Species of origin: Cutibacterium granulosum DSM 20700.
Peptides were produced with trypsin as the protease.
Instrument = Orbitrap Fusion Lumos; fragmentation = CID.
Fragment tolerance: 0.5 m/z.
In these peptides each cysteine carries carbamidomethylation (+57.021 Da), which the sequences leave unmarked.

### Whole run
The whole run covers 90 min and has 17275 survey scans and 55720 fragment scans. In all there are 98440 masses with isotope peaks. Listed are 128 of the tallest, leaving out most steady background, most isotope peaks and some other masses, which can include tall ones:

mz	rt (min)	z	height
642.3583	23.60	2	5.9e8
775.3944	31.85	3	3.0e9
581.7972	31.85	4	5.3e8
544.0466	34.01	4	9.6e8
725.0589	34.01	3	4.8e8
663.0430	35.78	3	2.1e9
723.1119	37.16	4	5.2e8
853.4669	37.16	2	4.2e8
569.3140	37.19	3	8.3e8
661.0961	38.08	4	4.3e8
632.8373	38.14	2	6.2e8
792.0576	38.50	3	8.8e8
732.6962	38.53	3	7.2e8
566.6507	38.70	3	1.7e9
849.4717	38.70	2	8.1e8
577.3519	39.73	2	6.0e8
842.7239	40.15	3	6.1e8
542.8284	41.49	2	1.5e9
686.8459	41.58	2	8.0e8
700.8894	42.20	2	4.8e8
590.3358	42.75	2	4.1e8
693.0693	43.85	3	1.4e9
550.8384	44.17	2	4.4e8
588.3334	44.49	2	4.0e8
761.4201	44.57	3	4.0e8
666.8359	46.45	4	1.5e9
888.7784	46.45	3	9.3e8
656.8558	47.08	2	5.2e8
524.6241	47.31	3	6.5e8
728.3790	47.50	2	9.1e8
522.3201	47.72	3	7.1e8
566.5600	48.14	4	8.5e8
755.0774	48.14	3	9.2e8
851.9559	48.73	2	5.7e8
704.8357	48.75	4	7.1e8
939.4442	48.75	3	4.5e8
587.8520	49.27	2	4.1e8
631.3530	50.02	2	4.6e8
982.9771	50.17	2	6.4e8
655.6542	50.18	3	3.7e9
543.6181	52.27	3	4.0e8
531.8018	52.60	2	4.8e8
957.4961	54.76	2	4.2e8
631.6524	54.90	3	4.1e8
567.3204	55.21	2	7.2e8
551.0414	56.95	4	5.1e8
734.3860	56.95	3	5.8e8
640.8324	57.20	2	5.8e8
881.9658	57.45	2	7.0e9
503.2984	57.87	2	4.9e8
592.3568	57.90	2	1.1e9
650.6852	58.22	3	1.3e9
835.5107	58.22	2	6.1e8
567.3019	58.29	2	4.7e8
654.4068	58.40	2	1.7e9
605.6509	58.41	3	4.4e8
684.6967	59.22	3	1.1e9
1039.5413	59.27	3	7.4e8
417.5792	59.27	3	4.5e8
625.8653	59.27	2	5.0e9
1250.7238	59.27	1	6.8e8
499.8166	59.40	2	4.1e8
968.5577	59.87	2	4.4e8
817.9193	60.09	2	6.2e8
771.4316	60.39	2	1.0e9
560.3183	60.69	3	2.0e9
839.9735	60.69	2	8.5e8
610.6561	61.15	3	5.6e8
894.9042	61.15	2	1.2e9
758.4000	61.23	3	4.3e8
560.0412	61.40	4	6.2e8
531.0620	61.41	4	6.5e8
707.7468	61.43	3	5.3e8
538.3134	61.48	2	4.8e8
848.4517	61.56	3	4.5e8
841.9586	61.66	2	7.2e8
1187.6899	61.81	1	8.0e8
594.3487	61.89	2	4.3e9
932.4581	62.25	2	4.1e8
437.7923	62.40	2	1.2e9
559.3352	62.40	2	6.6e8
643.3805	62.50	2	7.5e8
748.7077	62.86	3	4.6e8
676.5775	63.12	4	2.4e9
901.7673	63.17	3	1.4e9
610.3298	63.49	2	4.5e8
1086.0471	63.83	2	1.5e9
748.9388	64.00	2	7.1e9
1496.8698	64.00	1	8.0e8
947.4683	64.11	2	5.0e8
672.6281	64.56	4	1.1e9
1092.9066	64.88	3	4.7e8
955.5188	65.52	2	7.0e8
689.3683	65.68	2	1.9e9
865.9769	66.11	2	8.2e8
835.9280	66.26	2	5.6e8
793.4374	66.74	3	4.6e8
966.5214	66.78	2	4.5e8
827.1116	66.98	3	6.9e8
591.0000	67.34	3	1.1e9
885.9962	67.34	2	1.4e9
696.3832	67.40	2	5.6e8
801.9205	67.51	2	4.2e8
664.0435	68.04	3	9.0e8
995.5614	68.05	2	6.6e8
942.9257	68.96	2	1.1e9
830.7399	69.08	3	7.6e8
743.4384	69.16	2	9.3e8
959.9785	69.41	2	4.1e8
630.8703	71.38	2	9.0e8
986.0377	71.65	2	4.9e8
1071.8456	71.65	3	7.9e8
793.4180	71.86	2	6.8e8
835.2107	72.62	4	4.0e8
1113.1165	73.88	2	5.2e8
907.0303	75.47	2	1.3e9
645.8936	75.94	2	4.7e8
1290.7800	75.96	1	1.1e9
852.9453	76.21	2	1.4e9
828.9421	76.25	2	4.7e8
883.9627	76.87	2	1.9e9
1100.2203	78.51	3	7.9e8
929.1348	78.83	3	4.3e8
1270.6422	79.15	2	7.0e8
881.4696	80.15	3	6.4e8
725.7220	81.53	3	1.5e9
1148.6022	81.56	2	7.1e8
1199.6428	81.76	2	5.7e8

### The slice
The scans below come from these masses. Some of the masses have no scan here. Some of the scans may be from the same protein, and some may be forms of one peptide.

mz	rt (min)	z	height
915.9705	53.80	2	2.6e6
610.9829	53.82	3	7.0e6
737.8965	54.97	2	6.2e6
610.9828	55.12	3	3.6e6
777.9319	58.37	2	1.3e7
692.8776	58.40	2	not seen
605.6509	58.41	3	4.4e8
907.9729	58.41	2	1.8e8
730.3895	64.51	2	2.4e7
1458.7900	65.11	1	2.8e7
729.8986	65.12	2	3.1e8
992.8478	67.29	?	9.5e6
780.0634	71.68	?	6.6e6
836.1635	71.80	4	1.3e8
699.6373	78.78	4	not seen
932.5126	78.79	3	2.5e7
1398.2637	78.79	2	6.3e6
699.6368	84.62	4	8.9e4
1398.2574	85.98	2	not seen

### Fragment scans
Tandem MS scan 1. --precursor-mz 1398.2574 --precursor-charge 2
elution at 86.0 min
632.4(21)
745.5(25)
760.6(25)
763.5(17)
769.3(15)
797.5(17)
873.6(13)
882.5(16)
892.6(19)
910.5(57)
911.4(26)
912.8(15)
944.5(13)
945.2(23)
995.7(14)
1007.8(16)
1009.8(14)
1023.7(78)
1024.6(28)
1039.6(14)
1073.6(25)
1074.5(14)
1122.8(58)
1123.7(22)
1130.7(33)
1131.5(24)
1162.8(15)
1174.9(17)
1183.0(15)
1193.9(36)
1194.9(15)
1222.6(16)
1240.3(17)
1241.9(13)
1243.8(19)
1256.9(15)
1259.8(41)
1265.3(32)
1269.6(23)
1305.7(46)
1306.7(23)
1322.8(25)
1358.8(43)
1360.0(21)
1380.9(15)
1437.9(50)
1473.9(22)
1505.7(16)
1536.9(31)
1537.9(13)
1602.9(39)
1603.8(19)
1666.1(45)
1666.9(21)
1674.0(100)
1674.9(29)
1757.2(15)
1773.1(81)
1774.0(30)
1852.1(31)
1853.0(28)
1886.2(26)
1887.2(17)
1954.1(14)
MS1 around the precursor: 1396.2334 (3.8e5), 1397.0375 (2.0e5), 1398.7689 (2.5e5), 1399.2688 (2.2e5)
Potential peptides:
  VIAAHGTLFIVAEDVEGEALSTLVVNK 90%
Source protein: Chaperonin GroEL (groEL, A0A9X5R4R2)
Peak labels: 632.4 -> b7-H2O, 745.5 -> b8-H2O, 760.6 -> y7, 763.5 -> b8, 769.3 -> b15 2+, 873.6 -> y8, 892.6 -> b9-H2O, 910.5 -> b9, 911.4 -> b9 13C, 995.7 -> a10, 1023.7 -> b10, 1024.6 -> b10 13C, 1073.6 -> y10 or y20 2+, 1122.8 -> b11, 1123.7 -> b11 13C, 1130.7 -> y11, 1131.5 -> y11 13C, 1193.9 -> b12, 1194.9 -> b12 13C, 1256.9 -> y24 2+, 1259.8 -> y12, 1322.8 -> b13, 1358.8 -> y13, 1360.0 -> y13 13C, 1437.9 -> b14, 1473.9 -> y14, 1536.9 -> b15, 1537.9 -> b15 13C, 1602.9 -> y15, 1603.8 -> y15 13C, 1666.1 -> b16, 1666.9 -> b16 13C, 1674.0 -> y16, 1674.9 -> y16 13C, 1773.1 -> y17, 1774.0 -> y17 13C, 1852.1 -> b18, 1853.0 -> b18 13C, 1886.2 -> y18, 1887.2 -> y18 13C

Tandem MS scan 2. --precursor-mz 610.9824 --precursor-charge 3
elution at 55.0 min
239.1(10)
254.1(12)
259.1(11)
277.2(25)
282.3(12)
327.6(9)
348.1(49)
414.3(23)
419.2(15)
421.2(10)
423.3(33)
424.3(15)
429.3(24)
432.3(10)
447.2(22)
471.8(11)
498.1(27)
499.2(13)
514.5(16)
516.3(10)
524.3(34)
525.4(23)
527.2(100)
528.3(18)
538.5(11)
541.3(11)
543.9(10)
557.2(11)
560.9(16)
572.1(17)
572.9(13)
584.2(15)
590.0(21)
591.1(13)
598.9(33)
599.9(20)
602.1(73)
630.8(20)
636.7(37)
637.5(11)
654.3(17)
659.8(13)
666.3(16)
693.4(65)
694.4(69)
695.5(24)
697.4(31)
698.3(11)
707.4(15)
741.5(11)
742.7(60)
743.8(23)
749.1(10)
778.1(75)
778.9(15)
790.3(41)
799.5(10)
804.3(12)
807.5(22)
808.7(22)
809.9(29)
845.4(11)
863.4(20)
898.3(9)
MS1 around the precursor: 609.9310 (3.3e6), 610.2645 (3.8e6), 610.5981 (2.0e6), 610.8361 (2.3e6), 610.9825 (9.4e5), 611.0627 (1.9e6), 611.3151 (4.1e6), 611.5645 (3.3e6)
Potential peptides:
  M(ox)EAVIEDPYILIHSGK 99%
Source protein: Chaperonin GroEL (groEL, A0A9X5R4R2)
Peak labels: 259.1 -> b2-H2O, 277.2 -> b2, 348.1 -> b3, 429.3 -> b4-H2O, 447.2 -> b4, 514.5 -> y9 2+, 541.3 -> y5, 572.1 -> y10 2+, 636.7 -> y11 2+, 654.3 -> y6, 742.7 -> y13 2+, 778.1 -> y14 2+, 804.3 -> b7

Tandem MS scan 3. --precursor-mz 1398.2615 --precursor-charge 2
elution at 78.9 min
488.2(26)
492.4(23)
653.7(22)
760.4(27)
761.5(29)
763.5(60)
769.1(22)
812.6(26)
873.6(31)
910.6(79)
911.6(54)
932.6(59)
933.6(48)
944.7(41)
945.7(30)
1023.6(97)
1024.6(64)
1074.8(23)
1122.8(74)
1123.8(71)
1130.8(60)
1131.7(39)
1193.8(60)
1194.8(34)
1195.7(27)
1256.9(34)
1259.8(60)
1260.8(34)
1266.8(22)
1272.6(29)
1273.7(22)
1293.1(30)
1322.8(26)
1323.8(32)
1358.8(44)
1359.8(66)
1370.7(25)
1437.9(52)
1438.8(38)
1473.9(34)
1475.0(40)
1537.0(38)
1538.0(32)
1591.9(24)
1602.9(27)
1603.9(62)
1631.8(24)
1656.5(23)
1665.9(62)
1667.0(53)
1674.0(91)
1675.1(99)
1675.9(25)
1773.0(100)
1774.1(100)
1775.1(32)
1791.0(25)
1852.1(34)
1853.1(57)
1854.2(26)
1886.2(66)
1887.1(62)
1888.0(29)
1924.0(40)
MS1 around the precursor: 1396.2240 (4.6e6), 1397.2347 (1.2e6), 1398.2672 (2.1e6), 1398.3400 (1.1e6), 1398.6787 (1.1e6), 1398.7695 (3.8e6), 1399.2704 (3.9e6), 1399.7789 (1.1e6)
Same precursor as scan 1, but 7 min earlier. The peaks in common include that scan's y12, y13, y14, y15, y16, y17, y18 and y24 2+.
Potential peptides:
  VIAAHGTLFIVAEDVEGEALSTLVVNK 99%
Source protein: Chaperonin GroEL (groEL, A0A9X5R4R2)
Peak labels: 492.4 -> b5, 760.4 -> y7, 763.5 -> b8, 769.1 -> b15 2+, 873.6 -> y8, 910.6 -> b9, 911.6 -> b9 13C, 944.7 -> y9, 945.7 -> y9 13C, 1023.6 -> b10, 1024.6 -> b10 13C, 1122.8 -> b11, 1130.8 -> y11, 1131.7 -> y11 13C, 1193.8 -> b12, 1194.8 -> b12 13C, 1256.9 -> y24 2+, 1259.8 -> y12, 1260.8 -> y12 13C, 1322.8 -> b13, 1358.8 -> y13, 1437.9 -> b14, 1438.8 -> b14 13C, 1473.9 -> y14, 1537.0 -> b15, 1538.0 -> b15 13C, 1602.9 -> y15, 1665.9 -> b16, 1667.0 -> b16 13C, 1674.0 -> y16, 1675.1 -> y16 13C, 1773.0 -> y17, 1774.1 -> y17 13C, 1852.1 -> b18, 1886.2 -> y18, 1887.1 -> y18 13C

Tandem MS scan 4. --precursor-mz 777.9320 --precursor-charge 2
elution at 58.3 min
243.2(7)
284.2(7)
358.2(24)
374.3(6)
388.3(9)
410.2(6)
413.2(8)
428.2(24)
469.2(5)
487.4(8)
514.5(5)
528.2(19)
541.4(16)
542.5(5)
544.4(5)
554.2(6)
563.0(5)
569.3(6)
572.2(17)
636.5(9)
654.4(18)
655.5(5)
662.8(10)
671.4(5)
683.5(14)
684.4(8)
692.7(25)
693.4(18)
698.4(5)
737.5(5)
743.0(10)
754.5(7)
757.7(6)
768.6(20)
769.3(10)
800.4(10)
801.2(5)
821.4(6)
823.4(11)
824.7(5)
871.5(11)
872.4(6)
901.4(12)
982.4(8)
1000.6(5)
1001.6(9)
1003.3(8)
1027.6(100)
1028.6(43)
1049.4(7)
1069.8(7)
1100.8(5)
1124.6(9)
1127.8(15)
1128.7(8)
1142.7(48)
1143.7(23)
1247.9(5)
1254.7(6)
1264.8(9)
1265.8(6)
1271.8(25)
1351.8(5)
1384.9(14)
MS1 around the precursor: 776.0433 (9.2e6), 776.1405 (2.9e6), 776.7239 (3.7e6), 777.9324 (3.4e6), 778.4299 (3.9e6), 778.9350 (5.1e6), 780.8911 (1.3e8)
Relative to scan 2, this peptide measures about 276.08 Da lighter. Recurring here: that scan's y5, y6, y9 2+ and y10 2+. Moved by the same mass: scan 2's b7 to 528.2 (b5 here).
Potential peptides:
  AVIEDPYILIHSGK 99%
Source protein: Chaperonin GroEL (groEL, A0A9X5R4R2)
Peak labels: 284.2 -> b3, 410.2 -> y4-H2O, 413.2 -> b4, 428.2 -> y4, 514.5 -> y9 2+, 528.2 -> b5, 541.4 -> y5, 542.5 -> y5 13C, 572.2 -> y10 2+, 636.5 -> y11 2+ or y6-H2O, 654.4 -> y6, 655.5 -> y6 13C, 769.3 -> p-H2O 2+, 901.4 -> b8, 1027.6 -> y9, 1028.6 -> y9 13C, 1124.6 -> y10-H2O, 1127.8 -> b10, 1128.7 -> b10 13C, 1142.7 -> y10, 1143.7 -> y10 13C, 1254.7 -> y11-NH3, 1264.8 -> b11, 1265.8 -> b11 13C, 1271.8 -> y11, 1351.8 -> b12, 1384.9 -> y12

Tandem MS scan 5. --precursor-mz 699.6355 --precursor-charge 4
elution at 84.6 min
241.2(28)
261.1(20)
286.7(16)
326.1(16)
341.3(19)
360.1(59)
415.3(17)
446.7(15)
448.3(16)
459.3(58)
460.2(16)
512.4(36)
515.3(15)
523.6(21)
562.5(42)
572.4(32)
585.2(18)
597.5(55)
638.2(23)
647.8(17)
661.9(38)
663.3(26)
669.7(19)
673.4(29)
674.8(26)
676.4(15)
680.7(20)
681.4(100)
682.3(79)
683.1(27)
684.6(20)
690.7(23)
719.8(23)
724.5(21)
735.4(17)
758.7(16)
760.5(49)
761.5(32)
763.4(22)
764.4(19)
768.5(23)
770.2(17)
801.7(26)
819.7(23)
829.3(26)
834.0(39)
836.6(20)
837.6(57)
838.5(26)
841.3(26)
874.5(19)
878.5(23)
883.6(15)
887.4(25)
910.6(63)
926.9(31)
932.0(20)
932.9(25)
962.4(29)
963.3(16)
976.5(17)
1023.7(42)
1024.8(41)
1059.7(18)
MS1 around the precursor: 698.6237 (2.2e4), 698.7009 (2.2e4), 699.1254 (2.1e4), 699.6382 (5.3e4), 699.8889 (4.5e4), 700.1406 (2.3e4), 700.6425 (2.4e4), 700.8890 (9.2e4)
The same neutral mass as scan 3, in a different charge state, but 6 min later. Recurring here: scan 3's b8, b9, b10 and y7.
Potential peptides:
  VIAAHGTLFIVAEDVEGEALSTLVVNK 99%
Source protein: Chaperonin GroEL (groEL, A0A9X5R4R2)
Peak labels: 261.1 -> y2, 360.1 -> y3, 459.3 -> y4, 460.2 -> y4 13C, 512.4 -> b10 2+, 572.4 -> y5, 597.5 -> b12 2+, 661.9 -> b13 2+, 673.4 -> y6, 719.8 -> b14 2+, 760.5 -> y7, 763.4 -> b8, 837.6 -> y16 2+, 887.4 -> y17 2+, 910.6 -> b9, 926.9 -> b18 2+, 962.4 -> b19 2+, 1023.7 -> b10

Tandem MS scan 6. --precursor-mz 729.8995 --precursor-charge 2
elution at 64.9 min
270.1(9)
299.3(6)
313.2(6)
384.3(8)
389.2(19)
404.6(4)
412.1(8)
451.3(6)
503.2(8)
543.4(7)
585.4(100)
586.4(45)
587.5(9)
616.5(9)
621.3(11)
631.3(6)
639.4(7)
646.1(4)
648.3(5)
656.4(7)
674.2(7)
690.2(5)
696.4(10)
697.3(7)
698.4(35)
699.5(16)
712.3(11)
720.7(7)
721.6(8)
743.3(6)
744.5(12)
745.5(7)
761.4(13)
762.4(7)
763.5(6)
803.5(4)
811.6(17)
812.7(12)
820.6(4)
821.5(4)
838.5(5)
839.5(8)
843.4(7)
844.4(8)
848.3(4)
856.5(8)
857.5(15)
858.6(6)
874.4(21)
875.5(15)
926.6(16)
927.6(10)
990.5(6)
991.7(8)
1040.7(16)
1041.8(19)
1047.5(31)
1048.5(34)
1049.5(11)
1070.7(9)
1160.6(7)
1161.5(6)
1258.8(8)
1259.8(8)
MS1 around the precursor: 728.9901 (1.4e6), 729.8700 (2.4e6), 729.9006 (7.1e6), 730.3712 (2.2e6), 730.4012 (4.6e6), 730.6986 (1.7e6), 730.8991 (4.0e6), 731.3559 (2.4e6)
Potential peptides:
  ISSMNDLLPVLEK 99%
Source protein: Chaperonin GroEL (groEL, A0A9X5R4R2)
Peak labels: 270.1 -> b3-H2O, 389.2 -> y3, 585.4 -> y5, 586.4 -> y5 13C, 631.3 -> b6-NH3, 648.3 -> b6, 698.4 -> y6, 699.5 -> y6 13C, 743.3 -> b7-H2O, 761.4 -> b7, 762.4 -> b7 13C, 811.6 -> y7, 856.5 -> b8-H2O, 857.5 -> b8-NH3, 858.6 -> b8-NH3 13C, 874.4 -> b8, 926.6 -> y8, 927.6 -> y8 13C, 1040.7 -> y9, 1070.7 -> b10, 1258.8 -> y11

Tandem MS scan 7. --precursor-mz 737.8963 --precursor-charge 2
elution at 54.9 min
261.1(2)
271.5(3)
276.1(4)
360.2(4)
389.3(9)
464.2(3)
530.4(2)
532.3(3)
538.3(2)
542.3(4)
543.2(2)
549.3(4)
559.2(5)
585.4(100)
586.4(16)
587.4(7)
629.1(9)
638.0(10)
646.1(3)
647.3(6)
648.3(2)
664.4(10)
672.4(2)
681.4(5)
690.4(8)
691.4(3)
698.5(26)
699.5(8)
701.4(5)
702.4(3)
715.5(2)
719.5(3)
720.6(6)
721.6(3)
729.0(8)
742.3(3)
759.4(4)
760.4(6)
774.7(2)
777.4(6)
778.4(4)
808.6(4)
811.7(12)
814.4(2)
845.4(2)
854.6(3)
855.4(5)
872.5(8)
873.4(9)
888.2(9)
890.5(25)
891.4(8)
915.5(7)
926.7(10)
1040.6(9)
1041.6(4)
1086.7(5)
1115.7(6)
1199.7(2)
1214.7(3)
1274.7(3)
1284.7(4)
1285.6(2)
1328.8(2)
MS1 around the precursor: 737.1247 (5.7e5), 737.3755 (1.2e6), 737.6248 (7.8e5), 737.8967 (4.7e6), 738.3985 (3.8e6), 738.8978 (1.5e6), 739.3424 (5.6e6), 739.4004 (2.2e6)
Compared with scan 6, this peptide measures about 15.99 Da heavier. The peaks in common include scan 6's y3, y5, y6, y7, y8 and y9. Moved by the same mass: scan 6's b6 to 664.4, b7 to 777.4, b8 to 890.5, b10 to 1086.7, y11 to 1274.7.
Potential peptides:
  ISSM(ox)NDLLPVLEK 99%
Source protein: Chaperonin GroEL (groEL, A0A9X5R4R2)
Peak labels: 276.1 -> y2, 389.3 -> y3, 532.3 -> b5-NH3, 549.3 -> b5, 585.4 -> y5, 586.4 -> y5 13C, 629.1 -> y11-H2O 2+, 638.0 -> y11 2+, 647.3 -> b6-NH3, 648.3 -> b6-NH3 13C, 664.4 -> b6, 698.5 -> y6, 699.5 -> y6 13C, 729.0 -> p-H2O 2+, 759.4 -> b7-H2O, 760.4 -> b7-NH3, 777.4 -> b7, 811.7 -> y7, 872.5 -> b8-H2O, 873.4 -> b8-NH3, 890.5 -> b8, 891.4 -> b8 13C, 926.7 -> y8, 1040.6 -> y9, 1041.6 -> y9 13C, 1086.7 -> b10, 1199.7 -> b11, 1274.7 -> y11, 1328.8 -> b12

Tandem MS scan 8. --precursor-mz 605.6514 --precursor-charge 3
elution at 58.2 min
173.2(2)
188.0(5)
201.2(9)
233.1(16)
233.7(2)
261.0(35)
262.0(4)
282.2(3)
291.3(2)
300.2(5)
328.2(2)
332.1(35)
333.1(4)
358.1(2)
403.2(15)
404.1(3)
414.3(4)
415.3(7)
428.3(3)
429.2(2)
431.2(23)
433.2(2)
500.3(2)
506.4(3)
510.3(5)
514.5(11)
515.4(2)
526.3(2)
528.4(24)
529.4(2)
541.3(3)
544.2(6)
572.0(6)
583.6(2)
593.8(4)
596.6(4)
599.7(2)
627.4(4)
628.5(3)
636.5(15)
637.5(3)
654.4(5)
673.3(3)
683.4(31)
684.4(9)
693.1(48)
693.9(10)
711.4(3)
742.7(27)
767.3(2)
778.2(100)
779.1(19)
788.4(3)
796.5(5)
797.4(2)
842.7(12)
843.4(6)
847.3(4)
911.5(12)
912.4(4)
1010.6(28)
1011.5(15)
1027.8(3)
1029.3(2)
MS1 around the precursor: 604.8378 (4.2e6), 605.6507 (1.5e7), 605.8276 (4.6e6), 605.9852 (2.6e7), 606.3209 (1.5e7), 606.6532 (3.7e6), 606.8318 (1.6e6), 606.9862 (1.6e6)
Relative to scan 2, this peptide measures about 15.99 Da lighter. Recurring here: that scan's y5, y6, y9 2+, y11 2+, y13 2+ and y14 2+. Shifted by that mass: that scan's b2 to 261.0, b3 to 332.1, b4 to 431.2, b7 to 788.4.
Potential peptides:
  MEAVIEDPYILIHSGK 99%
Source protein: Chaperonin GroEL (groEL, A0A9X5R4R2)
Peak labels: 233.1 -> a2, 261.0 -> b2, 332.1 -> b3, 403.2 -> a4, 428.3 -> y4, 431.2 -> b4, 514.5 -> y9 2+, 541.3 -> y5, 544.2 -> b5, 636.5 -> y11 2+, 654.4 -> y6, 673.3 -> b6, 693.1 -> y12 2+, 742.7 -> y13 2+, 767.3 -> y7, 778.2 -> y14 2+, 788.4 -> b7, 842.7 -> y15 2+, 1010.6 -> y9-NH3, 1011.5 -> y9-NH3 13C

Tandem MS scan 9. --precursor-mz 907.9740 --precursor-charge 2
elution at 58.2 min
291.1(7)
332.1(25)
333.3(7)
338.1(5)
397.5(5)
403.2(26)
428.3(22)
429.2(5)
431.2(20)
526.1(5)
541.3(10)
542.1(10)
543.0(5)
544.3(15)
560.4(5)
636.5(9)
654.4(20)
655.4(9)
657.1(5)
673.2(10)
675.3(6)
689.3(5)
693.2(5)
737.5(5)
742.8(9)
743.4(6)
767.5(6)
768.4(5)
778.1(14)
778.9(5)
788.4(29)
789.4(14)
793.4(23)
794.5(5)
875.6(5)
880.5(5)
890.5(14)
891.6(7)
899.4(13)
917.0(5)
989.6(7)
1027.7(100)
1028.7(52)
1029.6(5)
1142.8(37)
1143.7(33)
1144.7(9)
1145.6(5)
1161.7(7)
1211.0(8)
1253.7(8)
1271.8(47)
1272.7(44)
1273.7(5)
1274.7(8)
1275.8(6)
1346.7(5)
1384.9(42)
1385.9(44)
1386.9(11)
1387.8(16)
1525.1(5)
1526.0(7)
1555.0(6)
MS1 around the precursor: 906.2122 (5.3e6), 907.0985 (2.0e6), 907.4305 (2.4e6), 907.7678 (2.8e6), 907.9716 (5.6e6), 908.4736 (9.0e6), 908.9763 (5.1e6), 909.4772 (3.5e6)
Same neutral mass as scan 8, in a different charge state and at about the same time. Recurring here: scan 8's b7, y4, y5, y6, y7, y12 2+, y13 2+ and y14 2+.
Potential peptides:
  MEAVIEDPYILIHSGK 99%
Source protein: Chaperonin GroEL (groEL, A0A9X5R4R2)
Peak labels: 291.1 -> y3, 332.1 -> b3, 403.2 -> a4, 428.3 -> y4, 429.2 -> y4 13C, 431.2 -> b4, 541.3 -> y5, 544.3 -> b5, 636.5 -> y11 2+ or y6-H2O, 654.4 -> y6, 673.2 -> b6, 693.2 -> y12 2+, 742.8 -> y13 2+, 767.5 -> y7, 778.1 -> y14 2+, 788.4 -> b7, 789.4 -> b7 13C, 1027.7 -> y9, 1028.7 -> y9 13C, 1142.8 -> y10, 1143.7 -> y10 13C, 1161.7 -> b10, 1253.7 -> y11-H2O, 1271.8 -> y11, 1272.7 -> y11 13C, 1274.7 -> b11, 1275.8 -> b11 13C, 1384.9 -> y12, 1385.9 -> y12 13C, 1387.8 -> b12, 1525.1 -> b13, 1555.0 -> y14

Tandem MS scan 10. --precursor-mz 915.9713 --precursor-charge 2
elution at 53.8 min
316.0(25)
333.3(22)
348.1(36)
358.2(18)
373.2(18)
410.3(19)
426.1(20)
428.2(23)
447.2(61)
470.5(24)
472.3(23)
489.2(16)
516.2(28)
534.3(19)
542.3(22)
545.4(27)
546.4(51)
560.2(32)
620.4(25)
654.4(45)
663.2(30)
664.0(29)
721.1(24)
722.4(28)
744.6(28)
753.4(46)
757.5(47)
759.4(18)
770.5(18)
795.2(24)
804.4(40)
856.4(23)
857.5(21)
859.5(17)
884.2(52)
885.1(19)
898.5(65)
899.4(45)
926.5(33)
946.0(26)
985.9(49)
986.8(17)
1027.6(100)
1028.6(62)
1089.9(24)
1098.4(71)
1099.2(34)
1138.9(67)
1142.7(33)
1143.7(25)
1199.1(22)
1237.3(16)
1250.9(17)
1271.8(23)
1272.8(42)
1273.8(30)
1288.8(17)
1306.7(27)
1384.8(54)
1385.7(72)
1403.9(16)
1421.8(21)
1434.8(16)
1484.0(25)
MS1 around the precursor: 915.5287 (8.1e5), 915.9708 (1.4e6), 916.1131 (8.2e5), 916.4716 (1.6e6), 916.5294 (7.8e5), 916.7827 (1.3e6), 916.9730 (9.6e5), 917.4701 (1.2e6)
The same neutral mass as scan 2, at another charge. The peaks in common include that scan's b3, b4, b7 and y6.
Potential peptides:
  M(ox)EAVIEDPYILIHSGK 99%
Source protein: Chaperonin GroEL (groEL, A0A9X5R4R2)
Peak labels: 348.1 -> b3, 410.3 -> y4-H2O, 428.2 -> y4, 447.2 -> b4, 542.3 -> b5-H2O, 560.2 -> b5, 654.4 -> y6, 804.4 -> b7, 1027.6 -> y9, 1028.6 -> y9 13C, 1142.7 -> y10, 1143.7 -> y10 13C, 1271.8 -> y11, 1384.8 -> y12, 1385.7 -> b12-H2O, 1403.9 -> b12, 1484.0 -> y13

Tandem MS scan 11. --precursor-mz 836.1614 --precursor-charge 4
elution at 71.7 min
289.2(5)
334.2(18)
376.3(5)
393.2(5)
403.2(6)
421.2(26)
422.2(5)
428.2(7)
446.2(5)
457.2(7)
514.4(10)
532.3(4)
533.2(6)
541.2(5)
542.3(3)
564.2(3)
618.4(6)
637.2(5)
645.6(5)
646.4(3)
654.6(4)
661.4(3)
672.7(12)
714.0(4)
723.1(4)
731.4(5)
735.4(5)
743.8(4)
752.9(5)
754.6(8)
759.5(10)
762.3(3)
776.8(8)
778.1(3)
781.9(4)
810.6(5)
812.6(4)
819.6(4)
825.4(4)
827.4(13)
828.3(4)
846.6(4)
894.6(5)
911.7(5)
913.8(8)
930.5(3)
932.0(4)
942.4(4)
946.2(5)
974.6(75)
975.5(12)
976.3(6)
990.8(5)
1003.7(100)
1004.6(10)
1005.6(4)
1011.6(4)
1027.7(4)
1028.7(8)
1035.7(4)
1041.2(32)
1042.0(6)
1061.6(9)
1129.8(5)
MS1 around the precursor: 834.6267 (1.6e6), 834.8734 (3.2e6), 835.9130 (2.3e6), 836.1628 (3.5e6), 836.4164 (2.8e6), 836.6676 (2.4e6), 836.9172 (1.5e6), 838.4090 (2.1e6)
Potential peptides:
  GYLSPYMVTDQDRMEAVIEDPYILIHSGK at M+1 75%
  GYLSPYMVTDQ(deam)DRMEAVIEDPYILIHSGK 10%
The extra dalton could be deamidation or an isotope peak.
Source protein: Chaperonin GroEL (groEL, A0A9X5R4R2)
Peak labels (top candidate): 334.2 -> b3, 421.2 -> b4, 422.2 -> b4 13C, 428.2 -> y4, 514.4 -> y9 2+, 541.2 -> y5, 778.1 -> y14 2+, 930.5 -> y8, 974.6 -> y25 3+, 1027.7 -> y9, 1041.2 -> y27 3+

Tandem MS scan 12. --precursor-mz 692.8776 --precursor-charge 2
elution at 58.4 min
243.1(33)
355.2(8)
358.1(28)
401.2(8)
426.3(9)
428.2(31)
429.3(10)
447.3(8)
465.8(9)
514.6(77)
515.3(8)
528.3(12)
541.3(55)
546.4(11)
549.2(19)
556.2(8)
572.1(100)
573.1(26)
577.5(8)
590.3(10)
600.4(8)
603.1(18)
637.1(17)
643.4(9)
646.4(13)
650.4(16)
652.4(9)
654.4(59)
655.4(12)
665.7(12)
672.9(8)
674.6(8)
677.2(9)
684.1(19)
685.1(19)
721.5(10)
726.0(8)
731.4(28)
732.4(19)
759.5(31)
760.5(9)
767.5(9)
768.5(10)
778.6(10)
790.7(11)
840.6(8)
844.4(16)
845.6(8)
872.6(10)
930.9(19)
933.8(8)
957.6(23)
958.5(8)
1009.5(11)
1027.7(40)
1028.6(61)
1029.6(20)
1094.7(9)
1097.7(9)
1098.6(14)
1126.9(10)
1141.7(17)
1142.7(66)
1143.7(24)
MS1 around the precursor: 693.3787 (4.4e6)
Compared with scan 4, the neutral mass is about 170.11 Da lighter. Recurring here: that scan's y4, y5, y6, y9, y9 2+, y10 and y10 2+. Moved by the same mass: scan 4's b4 to 243.1 (b2 here), b5 to 358.1 (b3 here), b8 to 731.4 (b6 here), b10 to 957.6 (b8 here), b11 to 1094.7 (b9 here).
Potential peptides:
  IEDPYILIHSGK 99%
Source protein: Chaperonin GroEL (groEL, A0A9X5R4R2)
Peak labels: 243.1 -> b2, 358.1 -> b3, 428.2 -> y4, 429.3 -> y4 13C, 465.8 -> y8 2+, 514.6 -> y9 2+, 541.3 -> y5, 572.1 -> y10 2+, 590.3 -> a5, 600.4 -> b5-H2O, 654.4 -> y6, 655.4 -> y6 13C, 684.1 -> p-H2O 2+, 731.4 -> b6, 767.5 -> y7, 844.4 -> b7, 845.6 -> b7 13C, 957.6 -> b8, 958.5 -> b8 13C, 1027.7 -> y9, 1094.7 -> b9, 1142.7 -> y10, 1143.7 -> y10 13C

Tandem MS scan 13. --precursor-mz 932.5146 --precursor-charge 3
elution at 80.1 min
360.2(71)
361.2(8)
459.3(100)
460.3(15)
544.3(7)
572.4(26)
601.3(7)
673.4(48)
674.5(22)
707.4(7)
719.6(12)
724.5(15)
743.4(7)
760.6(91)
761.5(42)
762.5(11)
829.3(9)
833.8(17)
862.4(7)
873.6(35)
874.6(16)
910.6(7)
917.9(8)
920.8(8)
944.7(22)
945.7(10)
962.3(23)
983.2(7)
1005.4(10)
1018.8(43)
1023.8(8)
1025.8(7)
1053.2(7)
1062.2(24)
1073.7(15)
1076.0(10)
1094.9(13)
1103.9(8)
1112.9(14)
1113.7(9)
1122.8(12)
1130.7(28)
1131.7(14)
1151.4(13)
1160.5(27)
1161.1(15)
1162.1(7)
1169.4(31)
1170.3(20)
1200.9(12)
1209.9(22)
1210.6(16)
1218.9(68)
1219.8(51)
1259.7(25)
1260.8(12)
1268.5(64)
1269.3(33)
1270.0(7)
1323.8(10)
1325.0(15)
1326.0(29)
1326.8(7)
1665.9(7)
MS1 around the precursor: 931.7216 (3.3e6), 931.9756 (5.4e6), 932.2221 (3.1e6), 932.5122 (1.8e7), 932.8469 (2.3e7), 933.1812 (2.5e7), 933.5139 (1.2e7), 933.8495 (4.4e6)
Same neutral mass as scan 5, at another charge, but 4 min earlier. The peaks in common include that scan's b10, b14 2+, b19 2+, y3, y4, y5, y6 and y7.
Potential peptides:
  VIAAHGTLFIVAEDVEGEALSTLVVNK 99%
Source protein: Chaperonin GroEL (groEL, A0A9X5R4R2)
Peak labels: 360.2 -> y3, 361.2 -> y3 13C, 459.3 -> y4, 460.3 -> y4 13C, 572.4 -> y5, 673.4 -> y6, 674.5 -> y6 13C, 719.6 -> b14 2+, 760.6 -> y7, 761.5 -> y7 13C, 833.8 -> b16 2+, 873.6 -> y8, 874.6 -> y8 13C, 910.6 -> b9, 944.7 -> y9, 945.7 -> y9 13C, 962.3 -> b19 2+, 1018.8 -> b20 2+, 1023.8 -> b10, 1053.2 -> b21-H2O 2+, 1062.2 -> b21 2+, 1073.7 -> y10, 1103.9 -> b22-H2O 2+, 1112.9 -> b22 2+, 1122.8 -> b11, 1130.7 -> y11, 1131.7 -> y11 13C, 1169.4 -> b23 2+, 1209.9 -> b24-H2O 2+, 1218.9 -> b24 2+, 1259.7 -> y12, 1260.8 -> y12 13C, 1268.5 -> b25 2+, 1665.9 -> b16

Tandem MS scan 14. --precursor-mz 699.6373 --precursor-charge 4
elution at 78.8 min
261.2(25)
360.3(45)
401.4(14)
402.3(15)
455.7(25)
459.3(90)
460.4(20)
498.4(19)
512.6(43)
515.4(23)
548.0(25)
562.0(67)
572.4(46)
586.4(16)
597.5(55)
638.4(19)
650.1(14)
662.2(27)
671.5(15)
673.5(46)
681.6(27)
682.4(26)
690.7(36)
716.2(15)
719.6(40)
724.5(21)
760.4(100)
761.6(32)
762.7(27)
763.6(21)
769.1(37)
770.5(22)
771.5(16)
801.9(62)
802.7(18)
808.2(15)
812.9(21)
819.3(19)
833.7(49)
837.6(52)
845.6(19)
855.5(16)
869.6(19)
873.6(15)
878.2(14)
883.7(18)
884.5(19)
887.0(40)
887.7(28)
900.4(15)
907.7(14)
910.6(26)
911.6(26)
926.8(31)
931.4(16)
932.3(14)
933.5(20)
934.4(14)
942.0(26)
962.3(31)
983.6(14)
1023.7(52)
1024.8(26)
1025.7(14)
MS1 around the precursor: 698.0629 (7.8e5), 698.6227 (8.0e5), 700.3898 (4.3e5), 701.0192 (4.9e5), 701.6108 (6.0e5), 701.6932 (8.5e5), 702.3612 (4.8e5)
The same neutral mass as scan 13, at another charge. Recurring here: that scan's b16 2+, b19 2+, y3, y4, y5, y6, y7 and y8.
Potential peptides:
  VIAAHGTLFIVAEDVEGEALSTLVVNK 99%
Source protein: Chaperonin GroEL (groEL, A0A9X5R4R2)
Peak labels: 261.2 -> y2, 360.3 -> y3, 459.3 -> y4, 460.4 -> y4 13C, 512.6 -> b10 2+, 562.0 -> b11 2+, 572.4 -> y5, 597.5 -> b12 2+, 662.2 -> b13 2+, 673.5 -> y6, 719.6 -> b14 2+, 760.4 -> y7, 761.6 -> y7 13C, 769.1 -> b15 2+, 801.9 -> y15 2+, 833.7 -> b16 2+, 837.6 -> y16 2+, 855.5 -> y8-H2O, 873.6 -> y8, 887.0 -> y17 2+, 910.6 -> b9, 926.8 -> b18 2+, 962.3 -> b19 2+, 1023.7 -> b10, 1024.8 -> b10 13C

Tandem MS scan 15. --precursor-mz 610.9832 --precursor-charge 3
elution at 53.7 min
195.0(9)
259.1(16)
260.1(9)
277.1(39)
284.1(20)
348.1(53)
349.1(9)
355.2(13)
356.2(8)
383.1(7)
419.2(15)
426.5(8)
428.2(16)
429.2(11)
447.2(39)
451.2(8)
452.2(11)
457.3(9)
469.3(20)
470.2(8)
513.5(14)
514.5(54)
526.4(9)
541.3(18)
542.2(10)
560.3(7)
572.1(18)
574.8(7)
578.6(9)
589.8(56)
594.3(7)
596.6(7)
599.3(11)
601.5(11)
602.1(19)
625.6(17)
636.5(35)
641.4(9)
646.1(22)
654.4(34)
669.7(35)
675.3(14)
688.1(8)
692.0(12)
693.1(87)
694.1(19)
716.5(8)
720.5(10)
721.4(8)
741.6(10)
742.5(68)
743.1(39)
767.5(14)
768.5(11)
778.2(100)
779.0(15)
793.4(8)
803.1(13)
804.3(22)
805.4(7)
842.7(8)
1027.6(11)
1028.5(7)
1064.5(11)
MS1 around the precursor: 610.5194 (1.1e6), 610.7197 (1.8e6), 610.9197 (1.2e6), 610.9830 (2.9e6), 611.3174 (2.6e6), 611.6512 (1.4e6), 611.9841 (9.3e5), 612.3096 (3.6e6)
Same neutral mass as scan 10, in a different charge state and at about the same time. Recurring here: that scan's b3, b4, b5, b7, y4, y6 and y9.
Potential peptides:
  M(ox)EAVIEDPYILIHSGK 99%
Source protein: Chaperonin GroEL (groEL, A0A9X5R4R2)
Peak labels: 259.1 -> b2-H2O, 277.1 -> b2, 348.1 -> b3, 428.2 -> y4, 447.2 -> b4, 451.2 -> b8 2+, 514.5 -> y9 2+, 541.3 -> y5, 560.3 -> b5, 572.1 -> y10 2+, 636.5 -> y11 2+, 646.1 -> b11 2+, 654.4 -> y6, 693.1 -> y12 2+, 742.5 -> y13 2+, 767.5 -> y7, 778.2 -> y14 2+, 804.3 -> b7, 842.7 -> y15 2+, 1027.6 -> y9, 1028.5 -> y9 13C, 1064.5 -> b9

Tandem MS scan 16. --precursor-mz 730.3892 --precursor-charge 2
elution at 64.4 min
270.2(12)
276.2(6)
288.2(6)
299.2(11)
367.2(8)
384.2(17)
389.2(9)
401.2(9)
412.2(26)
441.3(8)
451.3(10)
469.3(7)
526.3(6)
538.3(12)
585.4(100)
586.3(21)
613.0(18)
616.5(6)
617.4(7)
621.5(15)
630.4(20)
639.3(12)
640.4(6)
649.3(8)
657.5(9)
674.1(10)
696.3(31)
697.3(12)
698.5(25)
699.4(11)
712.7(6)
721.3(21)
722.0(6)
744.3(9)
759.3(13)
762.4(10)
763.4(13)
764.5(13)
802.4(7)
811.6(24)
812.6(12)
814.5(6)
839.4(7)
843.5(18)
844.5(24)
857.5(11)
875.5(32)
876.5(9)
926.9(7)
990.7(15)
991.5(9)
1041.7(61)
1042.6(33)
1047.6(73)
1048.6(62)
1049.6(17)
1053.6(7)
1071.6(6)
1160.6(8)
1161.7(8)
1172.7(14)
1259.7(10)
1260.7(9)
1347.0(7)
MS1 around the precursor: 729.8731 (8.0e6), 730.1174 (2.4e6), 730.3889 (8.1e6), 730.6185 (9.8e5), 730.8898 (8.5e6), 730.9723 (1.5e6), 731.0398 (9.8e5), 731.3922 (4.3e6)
Relative to scan 6, this peptide measures about 0.98 Da heavier. Shared peaks include that scan's y3, y5, y6 and y7.
Potential peptides:
  ISSMN(deam)DLLPVLEK 99%
Source protein: Chaperonin GroEL (groEL, A0A9X5R4R2)
Peak labels: 270.2 -> b3-H2O, 276.2 -> y2, 288.2 -> b3, 389.2 -> y3, 401.2 -> b4-H2O, 585.4 -> y5, 586.3 -> y5 13C, 630.4 -> y11 2+, 649.3 -> b6, 674.1 -> y12 2+, 698.5 -> y6, 699.4 -> y6 13C, 721.3 -> p-H2O 2+, 744.3 -> b7-H2O, 762.4 -> b7, 811.6 -> y7, 812.6 -> y7 13C, 857.5 -> b8-H2O, 875.5 -> b8, 876.5 -> b8 13C, 1041.7 -> y9, 1042.6 -> y9 13C, 1053.6 -> b10-H2O, 1071.6 -> b10, 1172.7 -> y10, 1259.7 -> y11, 1260.7 -> y11 13C

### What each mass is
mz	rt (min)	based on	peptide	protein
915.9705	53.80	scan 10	M(ox)EAVIEDPYILIHSGK	groEL
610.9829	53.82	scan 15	M(ox)EAVIEDPYILIHSGK	groEL
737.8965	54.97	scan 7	ISSM(ox)NDLLPVLEK	groEL
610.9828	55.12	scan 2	M(ox)EAVIEDPYILIHSGK	groEL
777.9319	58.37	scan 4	AVIEDPYILIHSGK	groEL
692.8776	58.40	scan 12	IEDPYILIHSGK	groEL
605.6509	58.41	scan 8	MEAVIEDPYILIHSGK	groEL
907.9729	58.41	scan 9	MEAVIEDPYILIHSGK	groEL
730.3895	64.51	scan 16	ISSMN(deam)DLLPVLEK	groEL
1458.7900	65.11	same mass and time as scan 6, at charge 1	ISSMNDLLPVLEK	groEL
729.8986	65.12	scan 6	ISSMNDLLPVLEK	groEL
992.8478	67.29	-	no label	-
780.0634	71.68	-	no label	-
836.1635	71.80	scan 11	GYLSPYMVTDQDRMEAVIEDPYILIHSGK at M+1 (uncertain)	groEL
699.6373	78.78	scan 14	VIAAHGTLFIVAEDVEGEALSTLVVNK	groEL
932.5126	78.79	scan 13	VIAAHGTLFIVAEDVEGEALSTLVVNK	groEL
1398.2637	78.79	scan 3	VIAAHGTLFIVAEDVEGEALSTLVVNK	groEL
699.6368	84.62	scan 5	VIAAHGTLFIVAEDVEGEALSTLVVNK	groEL
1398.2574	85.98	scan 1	VIAAHGTLFIVAEDVEGEALSTLVVNK	groEL

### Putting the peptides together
- Scans 1, 2, 3, 4, 5, 6, 7, 8, 9, 10, 11, 12, 13, 14, 15 and 16: 6 peptides of Chaperonin GroEL (groEL, A0A9X5R4R2). These scans cover residues 197-265 of its 531 residues.